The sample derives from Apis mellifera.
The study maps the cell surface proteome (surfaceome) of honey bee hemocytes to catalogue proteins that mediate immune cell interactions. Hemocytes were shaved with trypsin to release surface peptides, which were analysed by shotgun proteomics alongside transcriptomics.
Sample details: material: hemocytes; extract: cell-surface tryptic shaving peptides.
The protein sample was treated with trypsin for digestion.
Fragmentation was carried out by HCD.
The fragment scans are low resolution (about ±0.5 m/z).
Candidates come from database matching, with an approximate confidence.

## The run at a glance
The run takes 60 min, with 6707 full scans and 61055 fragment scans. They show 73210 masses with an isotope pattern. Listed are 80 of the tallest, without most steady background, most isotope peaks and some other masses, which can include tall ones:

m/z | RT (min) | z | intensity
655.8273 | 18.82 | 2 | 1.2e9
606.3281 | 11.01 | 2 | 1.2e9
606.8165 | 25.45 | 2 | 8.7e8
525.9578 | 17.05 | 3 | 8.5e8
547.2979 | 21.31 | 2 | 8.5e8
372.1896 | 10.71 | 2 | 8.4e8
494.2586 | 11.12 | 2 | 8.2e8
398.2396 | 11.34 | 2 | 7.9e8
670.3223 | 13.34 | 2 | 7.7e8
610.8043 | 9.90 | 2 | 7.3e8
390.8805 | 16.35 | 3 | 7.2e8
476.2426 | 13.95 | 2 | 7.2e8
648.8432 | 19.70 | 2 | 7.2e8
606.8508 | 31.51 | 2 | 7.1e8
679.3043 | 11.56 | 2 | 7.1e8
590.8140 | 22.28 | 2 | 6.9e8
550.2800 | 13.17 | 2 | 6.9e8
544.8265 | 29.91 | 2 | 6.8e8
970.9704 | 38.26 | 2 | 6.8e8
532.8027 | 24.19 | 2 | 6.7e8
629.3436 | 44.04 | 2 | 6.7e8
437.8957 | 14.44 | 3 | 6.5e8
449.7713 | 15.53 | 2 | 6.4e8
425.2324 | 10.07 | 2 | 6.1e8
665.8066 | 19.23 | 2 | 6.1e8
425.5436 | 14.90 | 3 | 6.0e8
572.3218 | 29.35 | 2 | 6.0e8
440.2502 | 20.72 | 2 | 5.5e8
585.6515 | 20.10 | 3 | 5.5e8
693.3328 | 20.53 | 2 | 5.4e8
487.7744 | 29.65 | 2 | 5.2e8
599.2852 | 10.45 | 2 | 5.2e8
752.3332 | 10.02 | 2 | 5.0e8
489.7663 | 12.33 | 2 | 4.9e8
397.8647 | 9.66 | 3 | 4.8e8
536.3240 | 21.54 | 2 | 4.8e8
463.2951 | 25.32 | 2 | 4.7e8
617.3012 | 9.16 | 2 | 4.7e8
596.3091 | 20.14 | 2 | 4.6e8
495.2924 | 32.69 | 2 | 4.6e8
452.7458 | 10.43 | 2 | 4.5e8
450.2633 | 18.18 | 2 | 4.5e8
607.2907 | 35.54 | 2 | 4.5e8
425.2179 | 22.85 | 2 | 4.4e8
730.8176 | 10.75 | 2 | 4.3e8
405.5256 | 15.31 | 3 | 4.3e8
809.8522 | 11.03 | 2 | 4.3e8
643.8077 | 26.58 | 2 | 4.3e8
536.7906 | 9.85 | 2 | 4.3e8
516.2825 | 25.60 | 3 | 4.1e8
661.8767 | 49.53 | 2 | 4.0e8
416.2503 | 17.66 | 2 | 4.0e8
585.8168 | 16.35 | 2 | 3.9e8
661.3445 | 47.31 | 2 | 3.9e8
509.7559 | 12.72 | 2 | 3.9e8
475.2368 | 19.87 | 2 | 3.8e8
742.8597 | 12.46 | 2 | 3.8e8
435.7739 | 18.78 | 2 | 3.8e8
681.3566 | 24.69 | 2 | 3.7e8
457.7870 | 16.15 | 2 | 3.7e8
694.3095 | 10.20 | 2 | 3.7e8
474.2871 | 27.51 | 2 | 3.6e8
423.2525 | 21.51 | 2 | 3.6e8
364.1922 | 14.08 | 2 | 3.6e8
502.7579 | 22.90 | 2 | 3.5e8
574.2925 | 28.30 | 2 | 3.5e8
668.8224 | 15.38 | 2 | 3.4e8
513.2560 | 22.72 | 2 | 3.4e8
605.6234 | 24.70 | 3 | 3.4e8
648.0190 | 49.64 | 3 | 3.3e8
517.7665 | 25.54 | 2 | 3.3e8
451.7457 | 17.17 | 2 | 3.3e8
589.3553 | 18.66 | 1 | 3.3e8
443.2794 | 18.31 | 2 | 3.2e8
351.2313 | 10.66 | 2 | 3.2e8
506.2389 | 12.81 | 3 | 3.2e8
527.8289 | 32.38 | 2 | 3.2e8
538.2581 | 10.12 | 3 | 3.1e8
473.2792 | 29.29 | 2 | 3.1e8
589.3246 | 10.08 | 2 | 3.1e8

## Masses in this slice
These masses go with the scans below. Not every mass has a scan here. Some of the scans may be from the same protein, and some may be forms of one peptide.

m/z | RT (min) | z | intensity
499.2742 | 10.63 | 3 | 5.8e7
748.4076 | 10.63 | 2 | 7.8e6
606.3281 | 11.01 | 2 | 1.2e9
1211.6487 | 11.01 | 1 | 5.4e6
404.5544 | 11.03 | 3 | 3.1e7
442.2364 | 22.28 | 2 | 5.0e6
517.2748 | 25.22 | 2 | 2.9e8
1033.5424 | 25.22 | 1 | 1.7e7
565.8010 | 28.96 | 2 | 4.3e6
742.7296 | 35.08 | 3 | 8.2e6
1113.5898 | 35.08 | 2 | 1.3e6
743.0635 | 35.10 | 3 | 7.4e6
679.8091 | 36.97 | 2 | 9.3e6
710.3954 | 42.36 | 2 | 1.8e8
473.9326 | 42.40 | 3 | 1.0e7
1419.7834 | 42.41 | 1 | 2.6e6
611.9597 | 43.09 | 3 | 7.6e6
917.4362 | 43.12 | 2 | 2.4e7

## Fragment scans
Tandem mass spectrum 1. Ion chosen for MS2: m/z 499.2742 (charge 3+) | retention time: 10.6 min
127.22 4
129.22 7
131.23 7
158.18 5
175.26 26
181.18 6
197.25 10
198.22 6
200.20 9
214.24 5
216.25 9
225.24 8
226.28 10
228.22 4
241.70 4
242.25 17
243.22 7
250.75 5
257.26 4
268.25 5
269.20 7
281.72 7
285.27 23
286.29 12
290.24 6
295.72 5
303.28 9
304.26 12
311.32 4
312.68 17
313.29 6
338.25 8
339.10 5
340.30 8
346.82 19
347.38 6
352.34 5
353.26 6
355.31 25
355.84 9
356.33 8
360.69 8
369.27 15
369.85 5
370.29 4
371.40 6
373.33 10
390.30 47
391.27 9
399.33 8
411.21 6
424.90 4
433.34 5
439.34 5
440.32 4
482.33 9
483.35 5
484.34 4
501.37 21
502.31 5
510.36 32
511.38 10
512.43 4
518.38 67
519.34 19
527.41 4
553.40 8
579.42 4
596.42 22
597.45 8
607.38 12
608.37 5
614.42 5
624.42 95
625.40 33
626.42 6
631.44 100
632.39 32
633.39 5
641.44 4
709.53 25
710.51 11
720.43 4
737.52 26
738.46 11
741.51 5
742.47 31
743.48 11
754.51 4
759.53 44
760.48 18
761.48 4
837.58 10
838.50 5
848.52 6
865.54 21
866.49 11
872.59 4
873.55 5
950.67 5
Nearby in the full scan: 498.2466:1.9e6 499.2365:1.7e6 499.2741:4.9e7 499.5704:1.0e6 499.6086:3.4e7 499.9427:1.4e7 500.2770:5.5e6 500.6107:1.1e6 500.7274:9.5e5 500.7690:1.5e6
Annotation: y1 at 175.26, y2 at 303.28, y3 at 390.30, y4 at 518.38, y5 at 631.44, y6 at 759.53, y7 at 872.59, b2 at 129.22, b3 at 285.27, b5 at 510.36, b6 at 624.42, b6^2 at 312.68, b7 at 737.52, b7^2 at 369.27, b8 at 865.54, b8^2 at 433.34, y1-17 at 158.18, y4-17 at 501.37, y5-17 at 614.42, y6-17 at 742.47, b3-17 at 268.25, b6-17 at 607.38, a3 at 257.26, a5 at 482.33, y3+i at 391.27, y4-17+i at 502.31, b5+i at 511.38, y4+i at 519.34, b6-17+i at 608.37, b6+i at 625.40, y5+i at 632.39, b7+i at 738.46, y6-17+i at 743.48, y6+i at 760.48, b8+i at 866.49
Assignment: AGRPQNLQLQSQR, near certain, 99%
From: Hexamerin 110 (Hex110, A0A7M6UMR7)

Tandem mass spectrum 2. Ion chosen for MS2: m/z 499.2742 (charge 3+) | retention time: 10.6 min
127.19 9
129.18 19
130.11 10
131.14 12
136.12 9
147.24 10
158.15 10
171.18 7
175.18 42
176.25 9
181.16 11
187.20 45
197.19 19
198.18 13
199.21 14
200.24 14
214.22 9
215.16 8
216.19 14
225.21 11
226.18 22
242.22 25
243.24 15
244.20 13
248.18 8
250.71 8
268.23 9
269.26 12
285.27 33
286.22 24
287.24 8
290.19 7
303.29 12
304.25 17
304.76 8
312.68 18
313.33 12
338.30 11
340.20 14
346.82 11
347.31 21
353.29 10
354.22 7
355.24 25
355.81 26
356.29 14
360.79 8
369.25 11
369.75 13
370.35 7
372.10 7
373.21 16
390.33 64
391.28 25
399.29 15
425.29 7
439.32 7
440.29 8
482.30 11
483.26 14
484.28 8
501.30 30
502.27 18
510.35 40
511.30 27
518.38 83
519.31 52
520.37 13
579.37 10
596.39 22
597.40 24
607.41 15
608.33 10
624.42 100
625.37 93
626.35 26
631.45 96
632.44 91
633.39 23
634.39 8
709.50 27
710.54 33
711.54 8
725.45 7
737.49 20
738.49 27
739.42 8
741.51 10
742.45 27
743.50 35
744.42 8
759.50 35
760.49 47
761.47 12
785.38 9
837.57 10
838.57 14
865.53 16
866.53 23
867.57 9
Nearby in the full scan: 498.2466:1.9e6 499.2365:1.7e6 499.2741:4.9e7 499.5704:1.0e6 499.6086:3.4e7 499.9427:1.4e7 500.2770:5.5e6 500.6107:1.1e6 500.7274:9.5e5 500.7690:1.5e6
Same precursor as scan 1 and at about the same time. Shared peaks include scan 1's b7^2, b8, y1, y2, y3, y4, y5 and y6.
Annotation: y1 at 175.18, y2 at 303.29, y3 at 390.33, y4 at 518.38, y5 at 631.45, y6 at 759.50, b2 at 129.18, b3 at 285.27, b5 at 510.35, b6 at 624.42, b6^2 at 312.68, b7 at 737.49, b7^2 at 369.25, b8 at 865.53, y1-17 at 158.15, y4-17 at 501.30, b3-17 at 268.23, b11^2 or y10-18^2 at 597.40
Assignment: AGRPQNLQLQSQR, near certain, 99%
From: Hexamerin 110 (Hex110, A0A7M6UMR7)

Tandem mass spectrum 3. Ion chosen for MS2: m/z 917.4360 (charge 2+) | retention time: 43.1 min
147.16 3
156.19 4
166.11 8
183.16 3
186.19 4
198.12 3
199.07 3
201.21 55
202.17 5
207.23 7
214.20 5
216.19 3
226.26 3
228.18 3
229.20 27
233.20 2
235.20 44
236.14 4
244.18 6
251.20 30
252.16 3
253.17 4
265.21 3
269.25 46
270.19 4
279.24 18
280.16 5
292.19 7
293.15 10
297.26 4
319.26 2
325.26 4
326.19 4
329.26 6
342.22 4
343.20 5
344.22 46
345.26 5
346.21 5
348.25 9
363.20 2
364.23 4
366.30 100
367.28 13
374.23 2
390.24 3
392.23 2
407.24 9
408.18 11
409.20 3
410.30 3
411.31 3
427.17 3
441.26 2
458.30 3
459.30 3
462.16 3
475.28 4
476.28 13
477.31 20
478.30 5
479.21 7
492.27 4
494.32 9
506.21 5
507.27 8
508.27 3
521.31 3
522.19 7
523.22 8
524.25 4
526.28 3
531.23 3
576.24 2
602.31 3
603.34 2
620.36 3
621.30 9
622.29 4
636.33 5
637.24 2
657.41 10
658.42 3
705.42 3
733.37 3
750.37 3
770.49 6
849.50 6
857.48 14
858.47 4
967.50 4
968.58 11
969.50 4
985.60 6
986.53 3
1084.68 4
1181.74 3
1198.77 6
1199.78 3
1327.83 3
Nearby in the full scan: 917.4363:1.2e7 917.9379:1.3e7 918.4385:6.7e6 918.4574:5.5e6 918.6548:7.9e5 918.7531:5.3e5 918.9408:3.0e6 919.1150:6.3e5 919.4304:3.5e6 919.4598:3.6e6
Annotation: y2 at 269.25, y3 at 366.30, y4 at 494.32, y5 at 657.41, y6 at 770.49, y7 at 857.48, y8 at 985.60, y9 at 1084.68, y10 at 1198.77, y11 at 1327.83, b2 at 229.20, b3 at 344.22, b4 at 507.27, b5 at 636.33, b6 at 750.37, b7 at 849.50, y2-18 at 251.20, y3-18 at 348.25, y4-18 at 476.28, y4-17 at 477.31, y8-18 at 967.50, y8-17 at 968.58, y10-17 at 1181.74, b3-18 at 326.19, b6-17 at 733.37, a2 at 201.21, a4 at 479.21, y3+i at 367.28, y4-17+i at 478.30, b4+i at 508.27, b5+i at 637.24, y5+i at 658.42, y7+i at 858.47, y8-17+i at 969.50, y8+i at 986.53, y10+i at 1199.78
Assignment: DIDYENVQSLYQPHL, near certain, 99%
From: Hexamerin 110 (Hex110, A0A7M6UMR7)

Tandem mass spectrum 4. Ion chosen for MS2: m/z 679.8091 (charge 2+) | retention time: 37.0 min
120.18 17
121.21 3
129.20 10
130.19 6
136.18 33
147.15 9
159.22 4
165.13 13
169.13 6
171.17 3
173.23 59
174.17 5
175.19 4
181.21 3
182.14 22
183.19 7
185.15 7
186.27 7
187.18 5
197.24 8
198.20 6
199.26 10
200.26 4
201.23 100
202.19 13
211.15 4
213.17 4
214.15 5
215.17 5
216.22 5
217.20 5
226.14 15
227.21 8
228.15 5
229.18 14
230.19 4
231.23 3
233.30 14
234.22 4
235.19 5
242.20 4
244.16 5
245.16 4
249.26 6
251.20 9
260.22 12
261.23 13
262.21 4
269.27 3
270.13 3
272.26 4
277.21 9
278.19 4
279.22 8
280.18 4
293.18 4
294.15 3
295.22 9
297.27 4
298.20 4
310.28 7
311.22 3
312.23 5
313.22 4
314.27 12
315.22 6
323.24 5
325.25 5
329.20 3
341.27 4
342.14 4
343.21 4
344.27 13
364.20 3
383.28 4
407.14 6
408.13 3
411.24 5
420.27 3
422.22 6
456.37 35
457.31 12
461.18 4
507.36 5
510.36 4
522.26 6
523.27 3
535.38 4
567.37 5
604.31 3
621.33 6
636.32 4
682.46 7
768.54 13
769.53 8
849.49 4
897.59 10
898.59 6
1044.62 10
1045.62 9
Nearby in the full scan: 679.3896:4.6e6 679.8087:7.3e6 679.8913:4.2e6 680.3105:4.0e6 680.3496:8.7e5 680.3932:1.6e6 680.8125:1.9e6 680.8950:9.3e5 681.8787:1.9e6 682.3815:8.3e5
Against scan 3, this peptide measures about 475.25 Da lighter. Recurring here: scan 3's b2, b3, b4, b5 and b7. Shifted by that mass: that scan's y5 to 182.14 (y1 here), y6 to 295.22 (y2 here), y8 to 510.36 (y4 here).
Annotation: y1 at 182.14, y2 at 295.22, y4 at 510.36, b2 at 229.18, b3 at 344.27, b4 at 507.36, b5 at 636.32, b7 at 849.49, y1-17 at 165.13, y2-18 at 277.21, y3-18 at 364.20, b2-18 at 211.15, a2 at 201.23, immonium Y at 136.18
Assignment: DIDYENVQSLY, likely, 80%
From: Hexamerin 110 (Hex110, A0A7M6UMR7), if the peptide is right

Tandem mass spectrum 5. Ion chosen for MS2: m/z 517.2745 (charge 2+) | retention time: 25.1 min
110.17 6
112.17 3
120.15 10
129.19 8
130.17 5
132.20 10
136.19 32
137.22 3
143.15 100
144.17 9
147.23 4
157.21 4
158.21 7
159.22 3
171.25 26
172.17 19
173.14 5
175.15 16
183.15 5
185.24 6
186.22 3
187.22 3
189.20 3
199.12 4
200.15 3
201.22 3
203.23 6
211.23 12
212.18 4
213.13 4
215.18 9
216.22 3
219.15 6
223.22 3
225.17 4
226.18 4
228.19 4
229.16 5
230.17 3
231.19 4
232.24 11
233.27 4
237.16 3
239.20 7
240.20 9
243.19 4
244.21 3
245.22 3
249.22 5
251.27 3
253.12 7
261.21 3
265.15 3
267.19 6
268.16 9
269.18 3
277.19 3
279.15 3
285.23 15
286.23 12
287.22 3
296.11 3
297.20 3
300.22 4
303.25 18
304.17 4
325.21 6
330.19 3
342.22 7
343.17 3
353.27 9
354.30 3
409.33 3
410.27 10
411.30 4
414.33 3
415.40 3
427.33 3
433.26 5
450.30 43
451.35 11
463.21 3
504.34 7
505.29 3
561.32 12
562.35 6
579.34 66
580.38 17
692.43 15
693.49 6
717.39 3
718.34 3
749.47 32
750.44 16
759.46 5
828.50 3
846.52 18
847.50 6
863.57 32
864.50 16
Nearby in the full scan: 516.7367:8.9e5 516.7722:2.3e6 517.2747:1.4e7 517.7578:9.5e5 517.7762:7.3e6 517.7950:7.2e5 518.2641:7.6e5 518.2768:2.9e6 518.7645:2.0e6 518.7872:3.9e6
Annotation: y1 at 175.15, y2 at 232.24, y3 at 303.25, y4 at 450.30, y5 at 579.34, y6 at 692.43, y7 at 749.47, y8 at 863.57, b2 at 171.25, b3 at 285.23, b4 at 342.22, y1-18 at 157.21, y2-17 at 215.18, y4-17 at 433.26, y5-18 at 561.32, y8-17 at 846.52, b3-18 at 267.19, b3-17 at 268.16, b4-17 at 325.21, a2 at 143.15, immonium F at 120.15, y4+i at 451.35, y5+i at 580.38, y6+i at 693.49, y7+i at 750.44, y8-17+i at 847.50, y8+i at 864.50
Assignment: GLNGLEFAGR, near certain, 99%
From: Hexamerin 110 (Hex110, A0A7M6UMR7)

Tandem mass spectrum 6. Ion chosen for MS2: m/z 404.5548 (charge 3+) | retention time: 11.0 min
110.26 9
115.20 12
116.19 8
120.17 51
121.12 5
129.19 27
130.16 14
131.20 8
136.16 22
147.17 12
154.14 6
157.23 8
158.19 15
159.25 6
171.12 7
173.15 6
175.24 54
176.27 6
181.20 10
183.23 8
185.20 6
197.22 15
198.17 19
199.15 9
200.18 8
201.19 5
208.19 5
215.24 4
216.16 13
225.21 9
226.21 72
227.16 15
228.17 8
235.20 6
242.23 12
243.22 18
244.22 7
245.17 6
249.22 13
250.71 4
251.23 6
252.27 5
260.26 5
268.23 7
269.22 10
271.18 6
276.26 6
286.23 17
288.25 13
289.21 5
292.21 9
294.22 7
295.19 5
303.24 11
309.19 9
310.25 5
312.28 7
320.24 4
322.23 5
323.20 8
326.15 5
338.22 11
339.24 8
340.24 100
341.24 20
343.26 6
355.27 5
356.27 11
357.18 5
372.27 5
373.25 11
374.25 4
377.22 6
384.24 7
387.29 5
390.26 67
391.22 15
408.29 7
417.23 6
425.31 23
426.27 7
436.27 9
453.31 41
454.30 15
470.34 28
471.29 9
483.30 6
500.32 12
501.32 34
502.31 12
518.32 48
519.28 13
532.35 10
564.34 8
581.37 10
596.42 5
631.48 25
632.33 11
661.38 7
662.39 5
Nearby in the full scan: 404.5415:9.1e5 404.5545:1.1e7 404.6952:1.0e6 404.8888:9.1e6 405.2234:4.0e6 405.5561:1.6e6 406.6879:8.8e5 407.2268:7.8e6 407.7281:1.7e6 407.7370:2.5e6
Relative to scan 1, the neutral mass is about 284.16 Da lighter. Recurring here: scan 1's y1, y2, y3, y4 and y5. Moved by the same mass: scan 1's b5 to 226.21 (b2 here), b6 to 340.24 (b3 here), b7 to 453.31 (b4 here), b8 to 581.37 (b5 here).
Annotation: y1 at 175.24, y2 at 303.24, y3 at 390.26, y4 at 518.32, y5 at 631.48, b2 at 226.21, b3 at 340.24, b4 at 453.31, b5 at 581.37, y1-17 at 158.19, y2-17 at 286.23, y3-17 at 373.25, y4-18 at 500.32, y4-17 at 501.32, b2-18 at 208.19, b3-18 at 322.23, b3-17 at 323.20, b4-17 at 436.27, a2 at 198.17, a3 at 312.28, a4 at 425.31, y3+i at 391.22, b4+i at 454.30, y4-17+i at 502.31, y4+i at 519.28, y5+i at 632.33
Assignment: PQNLQLQSQR, near certain, 99%
From: Hexamerin 110 (Hex110, A0A7M6UMR7)

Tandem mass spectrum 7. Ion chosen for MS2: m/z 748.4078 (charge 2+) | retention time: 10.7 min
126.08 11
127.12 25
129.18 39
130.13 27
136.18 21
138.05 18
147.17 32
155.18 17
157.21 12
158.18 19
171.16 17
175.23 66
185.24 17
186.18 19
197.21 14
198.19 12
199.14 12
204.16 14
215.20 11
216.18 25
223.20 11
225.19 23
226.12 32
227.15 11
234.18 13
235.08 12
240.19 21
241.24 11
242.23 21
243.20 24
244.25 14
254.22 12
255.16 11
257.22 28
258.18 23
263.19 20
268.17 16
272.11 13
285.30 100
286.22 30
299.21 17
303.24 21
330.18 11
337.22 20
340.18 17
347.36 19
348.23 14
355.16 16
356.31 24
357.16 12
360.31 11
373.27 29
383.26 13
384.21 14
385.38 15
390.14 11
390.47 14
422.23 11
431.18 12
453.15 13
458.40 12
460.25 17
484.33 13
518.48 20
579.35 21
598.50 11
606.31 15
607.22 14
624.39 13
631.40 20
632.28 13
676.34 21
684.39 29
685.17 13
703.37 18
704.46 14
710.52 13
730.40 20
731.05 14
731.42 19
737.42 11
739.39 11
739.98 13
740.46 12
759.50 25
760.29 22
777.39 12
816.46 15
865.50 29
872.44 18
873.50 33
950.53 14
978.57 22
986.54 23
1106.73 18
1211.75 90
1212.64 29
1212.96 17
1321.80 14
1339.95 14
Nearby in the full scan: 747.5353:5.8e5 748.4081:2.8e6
The same neutral mass as scan 1, at another charge and at about the same time. Recurring here: that scan's b7, b8, y1, y2, y4, y5, y6 and y7.
Annotation: y1 at 175.23, y2 at 303.24, y4 at 518.48, y5 at 631.40, y6 at 759.50, y7 at 872.44, y8 at 986.54, y10 at 1211.75, b2 at 129.18, b3 at 285.30, b6 at 624.39, b7 at 737.42, b8 at 865.50, b9 at 978.57, b10 at 1106.73, b12 at 1321.80, y1-18 at 157.21, y1-17 at 158.18, y3-17 at 373.27, b3-17 at 268.17, a3 at 257.22, precursor-18^2 at 739.39, y10+i at 1212.64
Assignment: AGRPQNLQLQSQR, near certain, 99%
From: Hexamerin 110 (Hex110, A0A7M6UMR7)

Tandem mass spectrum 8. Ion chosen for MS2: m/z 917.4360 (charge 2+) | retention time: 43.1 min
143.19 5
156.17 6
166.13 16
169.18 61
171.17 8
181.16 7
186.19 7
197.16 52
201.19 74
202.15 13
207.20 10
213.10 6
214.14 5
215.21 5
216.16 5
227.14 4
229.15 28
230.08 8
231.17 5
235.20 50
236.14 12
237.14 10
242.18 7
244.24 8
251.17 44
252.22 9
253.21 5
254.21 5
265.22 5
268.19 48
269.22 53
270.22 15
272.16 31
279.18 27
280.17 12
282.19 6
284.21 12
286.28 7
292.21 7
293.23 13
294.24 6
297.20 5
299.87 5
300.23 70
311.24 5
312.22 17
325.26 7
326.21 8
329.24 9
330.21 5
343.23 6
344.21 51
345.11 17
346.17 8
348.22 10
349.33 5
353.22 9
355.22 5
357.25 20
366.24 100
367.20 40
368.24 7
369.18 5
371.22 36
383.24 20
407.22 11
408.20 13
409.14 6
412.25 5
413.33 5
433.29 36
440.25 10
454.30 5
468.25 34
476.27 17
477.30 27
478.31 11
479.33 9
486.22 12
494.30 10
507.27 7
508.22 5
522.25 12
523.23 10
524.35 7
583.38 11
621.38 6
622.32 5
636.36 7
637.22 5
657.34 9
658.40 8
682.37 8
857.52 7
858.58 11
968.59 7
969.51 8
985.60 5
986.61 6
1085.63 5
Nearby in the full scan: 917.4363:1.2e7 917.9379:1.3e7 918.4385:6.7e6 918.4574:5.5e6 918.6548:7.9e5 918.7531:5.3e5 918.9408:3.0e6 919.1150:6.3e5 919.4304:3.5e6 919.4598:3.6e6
Same precursor as scan 3 and at about the same time. Shared peaks include scan 3's b4, b5, y2, y3, y4, y5, y7 and y8.
Annotation: y2 at 269.22, y3 at 366.24, y4 at 494.30, y5 at 657.34, y7 at 857.52, y8 at 985.60, b2 at 229.15, b3 at 344.21, b4 at 507.27, b5 at 636.36, y2-18 at 251.17, y3-18 at 348.22, y4-18 at 476.27, y4-17 at 477.30, y8-17 at 968.59, b3-18 at 326.21, a2 at 201.19, y4-17+i at 478.31
Assignment: DIDYENVQSLYQPHL, near certain, 99%
From: Hexamerin 110 (Hex110, A0A7M6UMR7)

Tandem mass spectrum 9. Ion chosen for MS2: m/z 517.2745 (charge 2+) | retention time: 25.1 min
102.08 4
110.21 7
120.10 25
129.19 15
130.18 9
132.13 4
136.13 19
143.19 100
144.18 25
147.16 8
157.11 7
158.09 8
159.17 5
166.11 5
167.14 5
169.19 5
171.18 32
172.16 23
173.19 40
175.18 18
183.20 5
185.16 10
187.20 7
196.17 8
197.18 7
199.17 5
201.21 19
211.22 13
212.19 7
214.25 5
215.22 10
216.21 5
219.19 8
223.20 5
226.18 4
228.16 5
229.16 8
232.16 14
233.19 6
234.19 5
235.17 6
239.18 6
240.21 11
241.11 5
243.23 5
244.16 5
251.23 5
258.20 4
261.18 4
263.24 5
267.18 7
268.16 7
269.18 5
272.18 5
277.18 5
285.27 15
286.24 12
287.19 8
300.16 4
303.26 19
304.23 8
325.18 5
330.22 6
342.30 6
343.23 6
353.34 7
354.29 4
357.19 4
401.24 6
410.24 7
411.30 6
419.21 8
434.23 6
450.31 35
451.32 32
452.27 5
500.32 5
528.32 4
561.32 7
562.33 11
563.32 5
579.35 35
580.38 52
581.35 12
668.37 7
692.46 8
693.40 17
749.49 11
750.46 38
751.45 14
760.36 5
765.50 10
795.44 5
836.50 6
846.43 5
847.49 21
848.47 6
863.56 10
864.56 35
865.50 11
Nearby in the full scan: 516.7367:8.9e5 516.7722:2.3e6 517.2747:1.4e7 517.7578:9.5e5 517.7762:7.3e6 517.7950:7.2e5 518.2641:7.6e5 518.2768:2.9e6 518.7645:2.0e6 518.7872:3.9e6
Same precursor as scan 5 and at about the same time. Shared peaks include scan 5's y1, y2, y3, y4, y5, y6, y7 and y8.
Annotation: y1 at 175.18, y2 at 232.16, y3 at 303.26, y4 at 450.31, y5 at 579.35, y6 at 692.46, y7 at 749.49, y8 at 863.56, b2 at 171.18, b4 at 342.30, y1-17 at 158.09, y2-17 at 215.22, y5-18 at 561.32, y5-17 at 562.33, y8-17 at 846.43, b3-18 at 267.18, b4-17 at 325.18, a2 at 143.19, b3 or y3-18 at 285.27, immonium F at 120.10, y5-17+i at 563.32
Assignment: GLNGLEFAGR, near certain, 99%
From: Hexamerin 110 (Hex110, A0A7M6UMR7)

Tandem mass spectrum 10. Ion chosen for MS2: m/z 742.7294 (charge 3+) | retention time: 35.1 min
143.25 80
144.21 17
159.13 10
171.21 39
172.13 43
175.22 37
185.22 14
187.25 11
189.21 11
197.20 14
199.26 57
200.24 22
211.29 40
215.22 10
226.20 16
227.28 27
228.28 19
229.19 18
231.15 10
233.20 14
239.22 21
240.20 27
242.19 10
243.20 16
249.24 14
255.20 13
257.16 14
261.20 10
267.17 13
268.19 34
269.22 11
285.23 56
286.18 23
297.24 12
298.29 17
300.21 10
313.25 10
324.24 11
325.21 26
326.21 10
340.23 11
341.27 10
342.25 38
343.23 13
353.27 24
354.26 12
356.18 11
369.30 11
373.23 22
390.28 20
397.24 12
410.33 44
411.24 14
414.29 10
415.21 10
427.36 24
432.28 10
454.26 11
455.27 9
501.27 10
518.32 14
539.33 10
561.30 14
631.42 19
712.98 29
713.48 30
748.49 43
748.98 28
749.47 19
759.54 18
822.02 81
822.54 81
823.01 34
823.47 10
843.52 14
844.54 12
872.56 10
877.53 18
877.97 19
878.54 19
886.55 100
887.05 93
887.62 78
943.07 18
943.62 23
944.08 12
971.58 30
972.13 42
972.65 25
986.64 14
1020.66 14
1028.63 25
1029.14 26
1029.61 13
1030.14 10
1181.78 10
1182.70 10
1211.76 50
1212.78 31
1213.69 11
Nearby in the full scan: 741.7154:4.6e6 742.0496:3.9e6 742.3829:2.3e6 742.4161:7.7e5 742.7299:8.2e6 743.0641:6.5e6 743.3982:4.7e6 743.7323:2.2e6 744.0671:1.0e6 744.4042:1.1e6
Compared with scan 7, this peptide measures about 730.37 Da heavier. Shared peaks include scan 7's y1, y4, y5, y6, y7, y8 and y10.
Annotation: y1 at 175.22, y3 at 390.28, y4 at 518.32, y5 at 631.42, y6 at 759.54, y7 at 872.56, y8 at 986.64, y10 at 1211.76, y12^2 at 712.98, y13^2 at 748.49, y14^2 at 822.02, y15^2 at 886.55, y16^2 at 943.07, y17^2 at 971.58, y18^2 at 1028.63, b2 at 171.21, b3 at 285.23, b4 at 342.25, y3-17 at 373.23, y4-17 at 501.27, b3-17 at 268.19, b4-18 at 324.24, b4-17 at 325.21, a2 at 143.25, a5 at 427.36, y10+i at 1212.78
Assignment: GLNGLEFAGRPQNLQLQSQR, near certain, 99%
From: Hexamerin 110 (Hex110, A0A7M6UMR7)

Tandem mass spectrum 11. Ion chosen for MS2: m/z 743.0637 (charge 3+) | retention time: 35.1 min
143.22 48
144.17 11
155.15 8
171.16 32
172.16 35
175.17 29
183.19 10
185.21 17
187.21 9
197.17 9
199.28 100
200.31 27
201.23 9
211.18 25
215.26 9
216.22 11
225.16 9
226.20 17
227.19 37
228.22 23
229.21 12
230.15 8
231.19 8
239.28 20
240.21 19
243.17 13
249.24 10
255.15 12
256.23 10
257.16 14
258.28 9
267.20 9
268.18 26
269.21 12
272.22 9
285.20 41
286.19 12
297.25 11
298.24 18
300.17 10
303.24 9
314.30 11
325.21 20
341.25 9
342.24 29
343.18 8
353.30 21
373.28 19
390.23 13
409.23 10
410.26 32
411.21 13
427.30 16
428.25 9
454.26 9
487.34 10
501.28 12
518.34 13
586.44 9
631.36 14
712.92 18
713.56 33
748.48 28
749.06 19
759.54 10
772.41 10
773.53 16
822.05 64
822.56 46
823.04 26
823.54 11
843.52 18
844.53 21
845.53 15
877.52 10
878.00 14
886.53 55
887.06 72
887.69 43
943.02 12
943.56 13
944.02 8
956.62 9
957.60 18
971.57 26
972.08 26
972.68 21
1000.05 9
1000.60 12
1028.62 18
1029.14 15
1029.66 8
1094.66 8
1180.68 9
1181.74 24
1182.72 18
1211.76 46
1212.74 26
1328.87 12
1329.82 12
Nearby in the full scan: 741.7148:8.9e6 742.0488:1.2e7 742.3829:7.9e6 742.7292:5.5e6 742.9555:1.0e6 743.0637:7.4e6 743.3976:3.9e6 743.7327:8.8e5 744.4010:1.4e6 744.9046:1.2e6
Annotation: y1 at 175.17, y2 at 303.24, y3 at 390.23, y4 at 518.34, y5 at 631.36, y6 at 759.54, y10 at 1211.76, y12^2 at 712.92, y13^2 at 748.48, y14^2 at 822.05, y15^2 at 886.53, y16^2 at 943.02, y17^2 at 971.57, y18^2 at 1028.62, b2 at 171.16, b3 at 285.20, b4 at 342.24, y4-17 at 501.28, b3-18 at 267.20, b3-17 at 268.18, b4-17 at 325.21, b11-18 at 1094.66, a2 at 143.22, a3 at 257.16, a5 at 427.30, y10+i at 1212.74
Assignment: GLNGLEFAGRPQNLQLQSQR as its M+1 isotope, near certain, 99%
From: Hexamerin 110 (Hex110, A0A7M6UMR7)

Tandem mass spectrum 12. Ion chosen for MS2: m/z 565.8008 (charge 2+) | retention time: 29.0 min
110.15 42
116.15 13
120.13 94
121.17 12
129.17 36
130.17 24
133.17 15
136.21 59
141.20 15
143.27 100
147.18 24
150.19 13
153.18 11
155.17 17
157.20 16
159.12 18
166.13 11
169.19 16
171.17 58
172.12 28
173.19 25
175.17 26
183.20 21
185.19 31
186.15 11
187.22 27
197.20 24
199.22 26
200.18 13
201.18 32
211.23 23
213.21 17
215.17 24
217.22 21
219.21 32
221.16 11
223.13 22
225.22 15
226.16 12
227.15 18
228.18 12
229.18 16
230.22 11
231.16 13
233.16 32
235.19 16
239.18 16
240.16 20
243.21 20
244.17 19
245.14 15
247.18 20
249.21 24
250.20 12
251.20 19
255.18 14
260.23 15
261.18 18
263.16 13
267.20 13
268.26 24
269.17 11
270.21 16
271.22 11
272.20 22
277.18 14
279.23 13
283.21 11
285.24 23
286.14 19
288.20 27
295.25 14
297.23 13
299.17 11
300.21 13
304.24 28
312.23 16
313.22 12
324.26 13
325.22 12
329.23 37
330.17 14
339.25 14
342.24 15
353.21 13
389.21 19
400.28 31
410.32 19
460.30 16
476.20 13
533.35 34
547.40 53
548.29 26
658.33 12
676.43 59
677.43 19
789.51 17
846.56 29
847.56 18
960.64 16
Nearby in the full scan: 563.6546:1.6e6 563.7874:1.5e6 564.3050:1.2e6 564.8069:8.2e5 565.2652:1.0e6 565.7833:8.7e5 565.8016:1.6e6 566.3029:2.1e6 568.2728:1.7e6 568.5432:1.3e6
Compared with scan 5, this peptide measures about 97.05 Da heavier. Shared peaks include scan 5's b2, b3 and b4. Moved by the same mass: scan 5's y1 to 272.20 (y2 here), y2 to 329.23 (y3 here), y3 to 400.28 (y4 here), y4 to 547.40 (y5 here), y5 to 676.43 (y6 here).
Annotation: y1 at 116.15, y2 at 272.20, y3 at 329.23, y4 at 400.28, y5 at 547.40, y6 at 676.43, y7 at 789.51, y8 at 846.56, y9 at 960.64, b2 at 171.17, b3 at 285.24, b4 at 342.24, y2-17 at 255.18, y3-17 at 312.23, b2-18 at 153.18, b3-18 at 267.20, b3-17 at 268.26, b4-18 at 324.26, a2 at 143.27, immonium F at 120.13, y5+i at 548.29, y6+i at 677.43, y8+i at 847.56
Assignment: GLNGLEFAGRP, near certain, 99%
From: Hexamerin 110 (Hex110, A0A7M6UMR7)

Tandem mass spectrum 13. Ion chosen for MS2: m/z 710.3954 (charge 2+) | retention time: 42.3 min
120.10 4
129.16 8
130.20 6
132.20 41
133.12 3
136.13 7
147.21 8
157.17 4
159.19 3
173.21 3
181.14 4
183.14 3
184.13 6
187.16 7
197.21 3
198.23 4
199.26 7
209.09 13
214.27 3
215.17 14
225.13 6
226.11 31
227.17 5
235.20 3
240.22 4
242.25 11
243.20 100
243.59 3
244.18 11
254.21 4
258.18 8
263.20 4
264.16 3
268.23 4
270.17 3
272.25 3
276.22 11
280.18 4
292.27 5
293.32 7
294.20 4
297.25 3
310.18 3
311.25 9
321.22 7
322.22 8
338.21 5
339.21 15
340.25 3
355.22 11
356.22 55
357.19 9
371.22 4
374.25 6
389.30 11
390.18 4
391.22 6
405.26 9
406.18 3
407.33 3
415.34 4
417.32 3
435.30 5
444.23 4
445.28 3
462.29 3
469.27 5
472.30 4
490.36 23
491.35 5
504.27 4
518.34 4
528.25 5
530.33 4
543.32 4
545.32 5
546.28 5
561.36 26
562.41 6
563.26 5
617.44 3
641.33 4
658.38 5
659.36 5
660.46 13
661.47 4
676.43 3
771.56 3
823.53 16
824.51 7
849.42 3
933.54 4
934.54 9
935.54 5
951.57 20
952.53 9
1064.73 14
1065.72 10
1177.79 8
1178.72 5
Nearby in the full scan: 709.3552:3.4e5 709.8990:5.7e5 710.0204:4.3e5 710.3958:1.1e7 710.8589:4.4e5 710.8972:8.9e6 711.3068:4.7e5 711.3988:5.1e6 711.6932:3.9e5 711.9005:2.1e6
Annotation: y1 at 147.21, y2 at 276.22, y3 at 389.30, y4 at 490.36, y5 at 561.36, y6 at 660.46, y7 at 823.53, y8 at 951.57, y9 at 1064.73, y10 at 1177.79, b2 at 243.20, b3 at 356.22, b4 at 469.27, y1-18 at 129.16, y2-18 at 258.18, y4-18 at 472.30, y8-18 at 933.54, y8-17 at 934.54, b2-18 at 225.13, b2-17 at 226.11, b3-18 at 338.21, b3-17 at 339.21, a2 at 215.17, immonium Y at 136.13, b3+i at 357.19, y3+i at 390.18, y4+i at 491.35, y5+i at 562.41, y6+i at 661.47, y7+i at 824.51, y8-17+i at 935.54, y8+i at 952.53, y9+i at 1065.72, y10+i at 1178.72
Assignment: NQLIQYVATLEK, near certain, 99%
From: Hexamerin 110 (Hex110, A0A7M6UMR7)

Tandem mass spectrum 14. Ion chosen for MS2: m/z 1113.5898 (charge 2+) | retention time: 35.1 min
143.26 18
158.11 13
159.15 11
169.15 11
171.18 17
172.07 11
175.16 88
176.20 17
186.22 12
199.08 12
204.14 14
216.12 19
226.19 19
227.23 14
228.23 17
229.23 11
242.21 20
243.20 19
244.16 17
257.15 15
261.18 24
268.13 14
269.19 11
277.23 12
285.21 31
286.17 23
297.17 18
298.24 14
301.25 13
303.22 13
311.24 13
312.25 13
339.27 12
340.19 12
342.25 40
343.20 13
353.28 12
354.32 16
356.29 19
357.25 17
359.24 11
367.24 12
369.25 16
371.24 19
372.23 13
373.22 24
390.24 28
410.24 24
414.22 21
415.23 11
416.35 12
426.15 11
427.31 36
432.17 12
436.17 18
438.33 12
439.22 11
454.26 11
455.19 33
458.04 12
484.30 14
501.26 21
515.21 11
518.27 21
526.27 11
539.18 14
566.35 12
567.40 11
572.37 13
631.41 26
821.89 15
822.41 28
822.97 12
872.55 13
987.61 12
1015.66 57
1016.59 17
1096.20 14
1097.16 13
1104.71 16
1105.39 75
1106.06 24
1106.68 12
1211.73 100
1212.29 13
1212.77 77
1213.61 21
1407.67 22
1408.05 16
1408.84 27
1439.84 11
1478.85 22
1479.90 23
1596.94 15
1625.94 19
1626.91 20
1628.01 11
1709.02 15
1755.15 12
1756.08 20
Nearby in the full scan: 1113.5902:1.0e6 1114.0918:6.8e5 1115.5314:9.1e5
The same neutral mass as scan 10, at another charge and at about the same time. Shared peaks include scan 10's b3, b4, y1, y3, y4, y5, y7 and y10.
Annotation: y1 at 175.16, y2 at 303.22, y3 at 390.24, y4 at 518.27, y5 at 631.41, y7 at 872.55, y10 at 1211.73, b2 at 171.18, b3 at 285.21, b4 at 342.25, b5 at 455.19, b10 at 1015.66, b16 at 1709.02, y1-17 at 158.11, y3-17 at 373.22, y4-17 at 501.26, y13-17 at 1478.85, y14-17 at 1625.94, b3-17 at 268.13, b5-17 at 438.33, b6-18 at 566.35, a2 at 143.26, a3 at 257.15, a5 at 427.31, a10 at 987.61, a14 at 1439.84, precursor-18^2 at 1104.71, b10+i at 1016.59, y13-17+i at 1479.90, y14-17+i at 1626.91
Assignment: GLNGLEFAGRPQNLQLQSQR, near certain, 99%
From: Hexamerin 110 (Hex110, A0A7M6UMR7)

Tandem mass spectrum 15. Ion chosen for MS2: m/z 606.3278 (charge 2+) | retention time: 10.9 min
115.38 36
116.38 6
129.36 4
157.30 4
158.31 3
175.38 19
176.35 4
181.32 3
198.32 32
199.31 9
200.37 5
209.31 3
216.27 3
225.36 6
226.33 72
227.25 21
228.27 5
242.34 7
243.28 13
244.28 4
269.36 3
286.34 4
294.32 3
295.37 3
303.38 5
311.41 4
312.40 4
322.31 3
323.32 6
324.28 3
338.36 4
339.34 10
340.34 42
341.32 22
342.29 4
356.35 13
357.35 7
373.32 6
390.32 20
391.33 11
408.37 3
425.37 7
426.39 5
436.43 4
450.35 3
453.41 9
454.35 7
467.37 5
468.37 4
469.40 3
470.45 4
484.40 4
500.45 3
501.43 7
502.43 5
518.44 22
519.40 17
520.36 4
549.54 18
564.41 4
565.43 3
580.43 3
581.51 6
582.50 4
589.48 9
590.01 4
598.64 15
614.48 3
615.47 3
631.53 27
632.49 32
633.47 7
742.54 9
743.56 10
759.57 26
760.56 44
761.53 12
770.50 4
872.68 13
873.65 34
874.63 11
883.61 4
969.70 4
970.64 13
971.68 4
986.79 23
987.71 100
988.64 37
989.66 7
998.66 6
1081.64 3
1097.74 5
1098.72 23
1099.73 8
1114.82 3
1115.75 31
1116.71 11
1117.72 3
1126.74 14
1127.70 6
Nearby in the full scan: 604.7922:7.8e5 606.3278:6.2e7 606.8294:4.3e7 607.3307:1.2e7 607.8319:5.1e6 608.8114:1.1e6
Same neutral mass as scan 6, in a different charge state and at about the same time. The peaks in common include that scan's b3, b4, b5, y1, y2, y3, y4 and y5.
Annotation: y1 at 175.38, y2 at 303.38, y3 at 390.32, y4 at 518.44, y5 at 631.53, y6 at 759.57, y7 at 872.68, y8 at 986.79, y9 at 1114.82, b2 at 226.33, b3 at 340.34, b4 at 453.41, b5 at 581.51, y1-18 at 157.30, y2-17 at 286.34, y3-17 at 373.32, y4-18 at 500.45, y4-17 at 501.43, y5-17 at 614.48, y6-17 at 742.54, y8-17 at 969.70, y9-17 at 1097.74, b2-17 at 209.31, b3-18 at 322.31, b3-17 at 323.32, b4-17 at 436.43, b5-17 at 564.41, a2 at 198.32, a3 at 312.40, a4 at 425.37
Assignment: PQNLQLQSQR, near certain, 99%
From: Hexamerin 110 (Hex110, A0A7M6UMR7)

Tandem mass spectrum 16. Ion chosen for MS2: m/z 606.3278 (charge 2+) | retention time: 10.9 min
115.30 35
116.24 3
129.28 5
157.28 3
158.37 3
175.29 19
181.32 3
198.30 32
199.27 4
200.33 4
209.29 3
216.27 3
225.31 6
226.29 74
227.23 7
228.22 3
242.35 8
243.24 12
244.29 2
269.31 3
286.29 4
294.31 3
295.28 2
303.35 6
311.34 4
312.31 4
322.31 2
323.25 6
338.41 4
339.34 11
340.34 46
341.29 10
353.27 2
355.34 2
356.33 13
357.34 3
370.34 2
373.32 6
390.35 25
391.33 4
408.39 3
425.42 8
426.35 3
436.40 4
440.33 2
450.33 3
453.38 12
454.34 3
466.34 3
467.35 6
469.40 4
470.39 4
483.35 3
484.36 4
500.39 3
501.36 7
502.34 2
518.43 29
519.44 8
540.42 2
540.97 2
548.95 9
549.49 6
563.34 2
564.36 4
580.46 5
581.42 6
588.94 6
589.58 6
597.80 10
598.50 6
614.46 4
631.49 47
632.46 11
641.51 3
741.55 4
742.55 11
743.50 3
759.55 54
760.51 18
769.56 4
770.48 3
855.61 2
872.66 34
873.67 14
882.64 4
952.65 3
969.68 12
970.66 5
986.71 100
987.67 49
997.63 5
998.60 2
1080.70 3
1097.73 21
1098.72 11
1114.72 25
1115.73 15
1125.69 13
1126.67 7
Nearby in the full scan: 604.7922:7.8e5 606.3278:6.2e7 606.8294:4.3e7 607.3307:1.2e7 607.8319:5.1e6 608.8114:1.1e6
Same precursor as scan 15 and at about the same time. Shared peaks include that scan's y2, y3, y4, y5, y6, y7, y8 and y9.
Annotation: y1 at 175.29, y2 at 303.35, y3 at 390.35, y4 at 518.43, y5 at 631.49, y6 at 759.55, y7 at 872.66, y8 at 986.71, y9 at 1114.72, b2 at 226.29, b3 at 340.34, b4 at 453.38, b5 at 581.42, y1-18 at 157.28, y2-17 at 286.29, y3-17 at 373.32, y4-18 at 500.39, y4-17 at 501.36, y5-17 at 614.46, y6-18 at 741.55, y6-17 at 742.55, y7-17 at 855.61, y8-17 at 969.68, y9-17 at 1097.73, y9-18^2 at 548.95, b2-17 at 209.29, b3-18 at 322.31, b3-17 at 323.25, b4-17 at 436.40, b5-18 at 563.34, b5-17 at 564.36, a2 at 198.30, a4 at 425.42, precursor-18^2 at 597.80, y3+i at 391.33, b4+i at 454.34, y4-17+i at 502.34, y4+i at 519.44, y5+i at 632.46, y6-17+i at 743.50, y6+i at 760.51, y7+i at 873.67, y8-17+i at 970.66, y8+i at 987.67, y9-17+i at 1098.72, y9+i at 1115.73
Assignment: PQNLQLQSQR, near certain, 99%
From: Hexamerin 110 (Hex110, A0A7M6UMR7)

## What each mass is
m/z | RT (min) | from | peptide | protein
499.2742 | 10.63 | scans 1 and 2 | AGRPQNLQLQSQR | Hex110
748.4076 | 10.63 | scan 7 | AGRPQNLQLQSQR | Hex110
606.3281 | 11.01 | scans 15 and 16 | PQNLQLQSQR | Hex110
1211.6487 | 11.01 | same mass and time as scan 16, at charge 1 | PQNLQLQSQR | Hex110
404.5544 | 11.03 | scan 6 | PQNLQLQSQR | Hex110
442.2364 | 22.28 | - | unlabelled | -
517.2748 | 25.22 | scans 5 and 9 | GLNGLEFAGR | Hex110
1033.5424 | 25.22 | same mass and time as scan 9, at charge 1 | GLNGLEFAGR | Hex110
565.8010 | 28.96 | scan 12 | GLNGLEFAGRP | Hex110
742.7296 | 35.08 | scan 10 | GLNGLEFAGRPQNLQLQSQR | Hex110
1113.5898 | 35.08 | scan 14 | GLNGLEFAGRPQNLQLQSQR | Hex110
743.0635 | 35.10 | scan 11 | GLNGLEFAGRPQNLQLQSQR as its M+1 isotope | Hex110
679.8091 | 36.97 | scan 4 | DIDYENVQSLY (uncertain) | Hex110, if the peptide is right
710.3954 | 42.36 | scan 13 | NQLIQYVATLEK | Hex110
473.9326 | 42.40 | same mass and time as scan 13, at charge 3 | NQLIQYVATLEK | Hex110
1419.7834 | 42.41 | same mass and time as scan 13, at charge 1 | NQLIQYVATLEK | Hex110
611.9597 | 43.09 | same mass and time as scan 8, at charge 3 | DIDYENVQSLYQPHL | Hex110
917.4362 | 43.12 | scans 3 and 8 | DIDYENVQSLYQPHL | Hex110

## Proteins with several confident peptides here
- Scans 1, 2, 3, 5, 6, 7, 8, 9, 10, 11, 12, 13, 14, 15 and 16: 7 peptides of Hexamerin 110 (Hex110, A0A7M6UMR7). These scans cover residues 301-315 and 317-348 of its 1010 residues. Scan 4 may belong here too.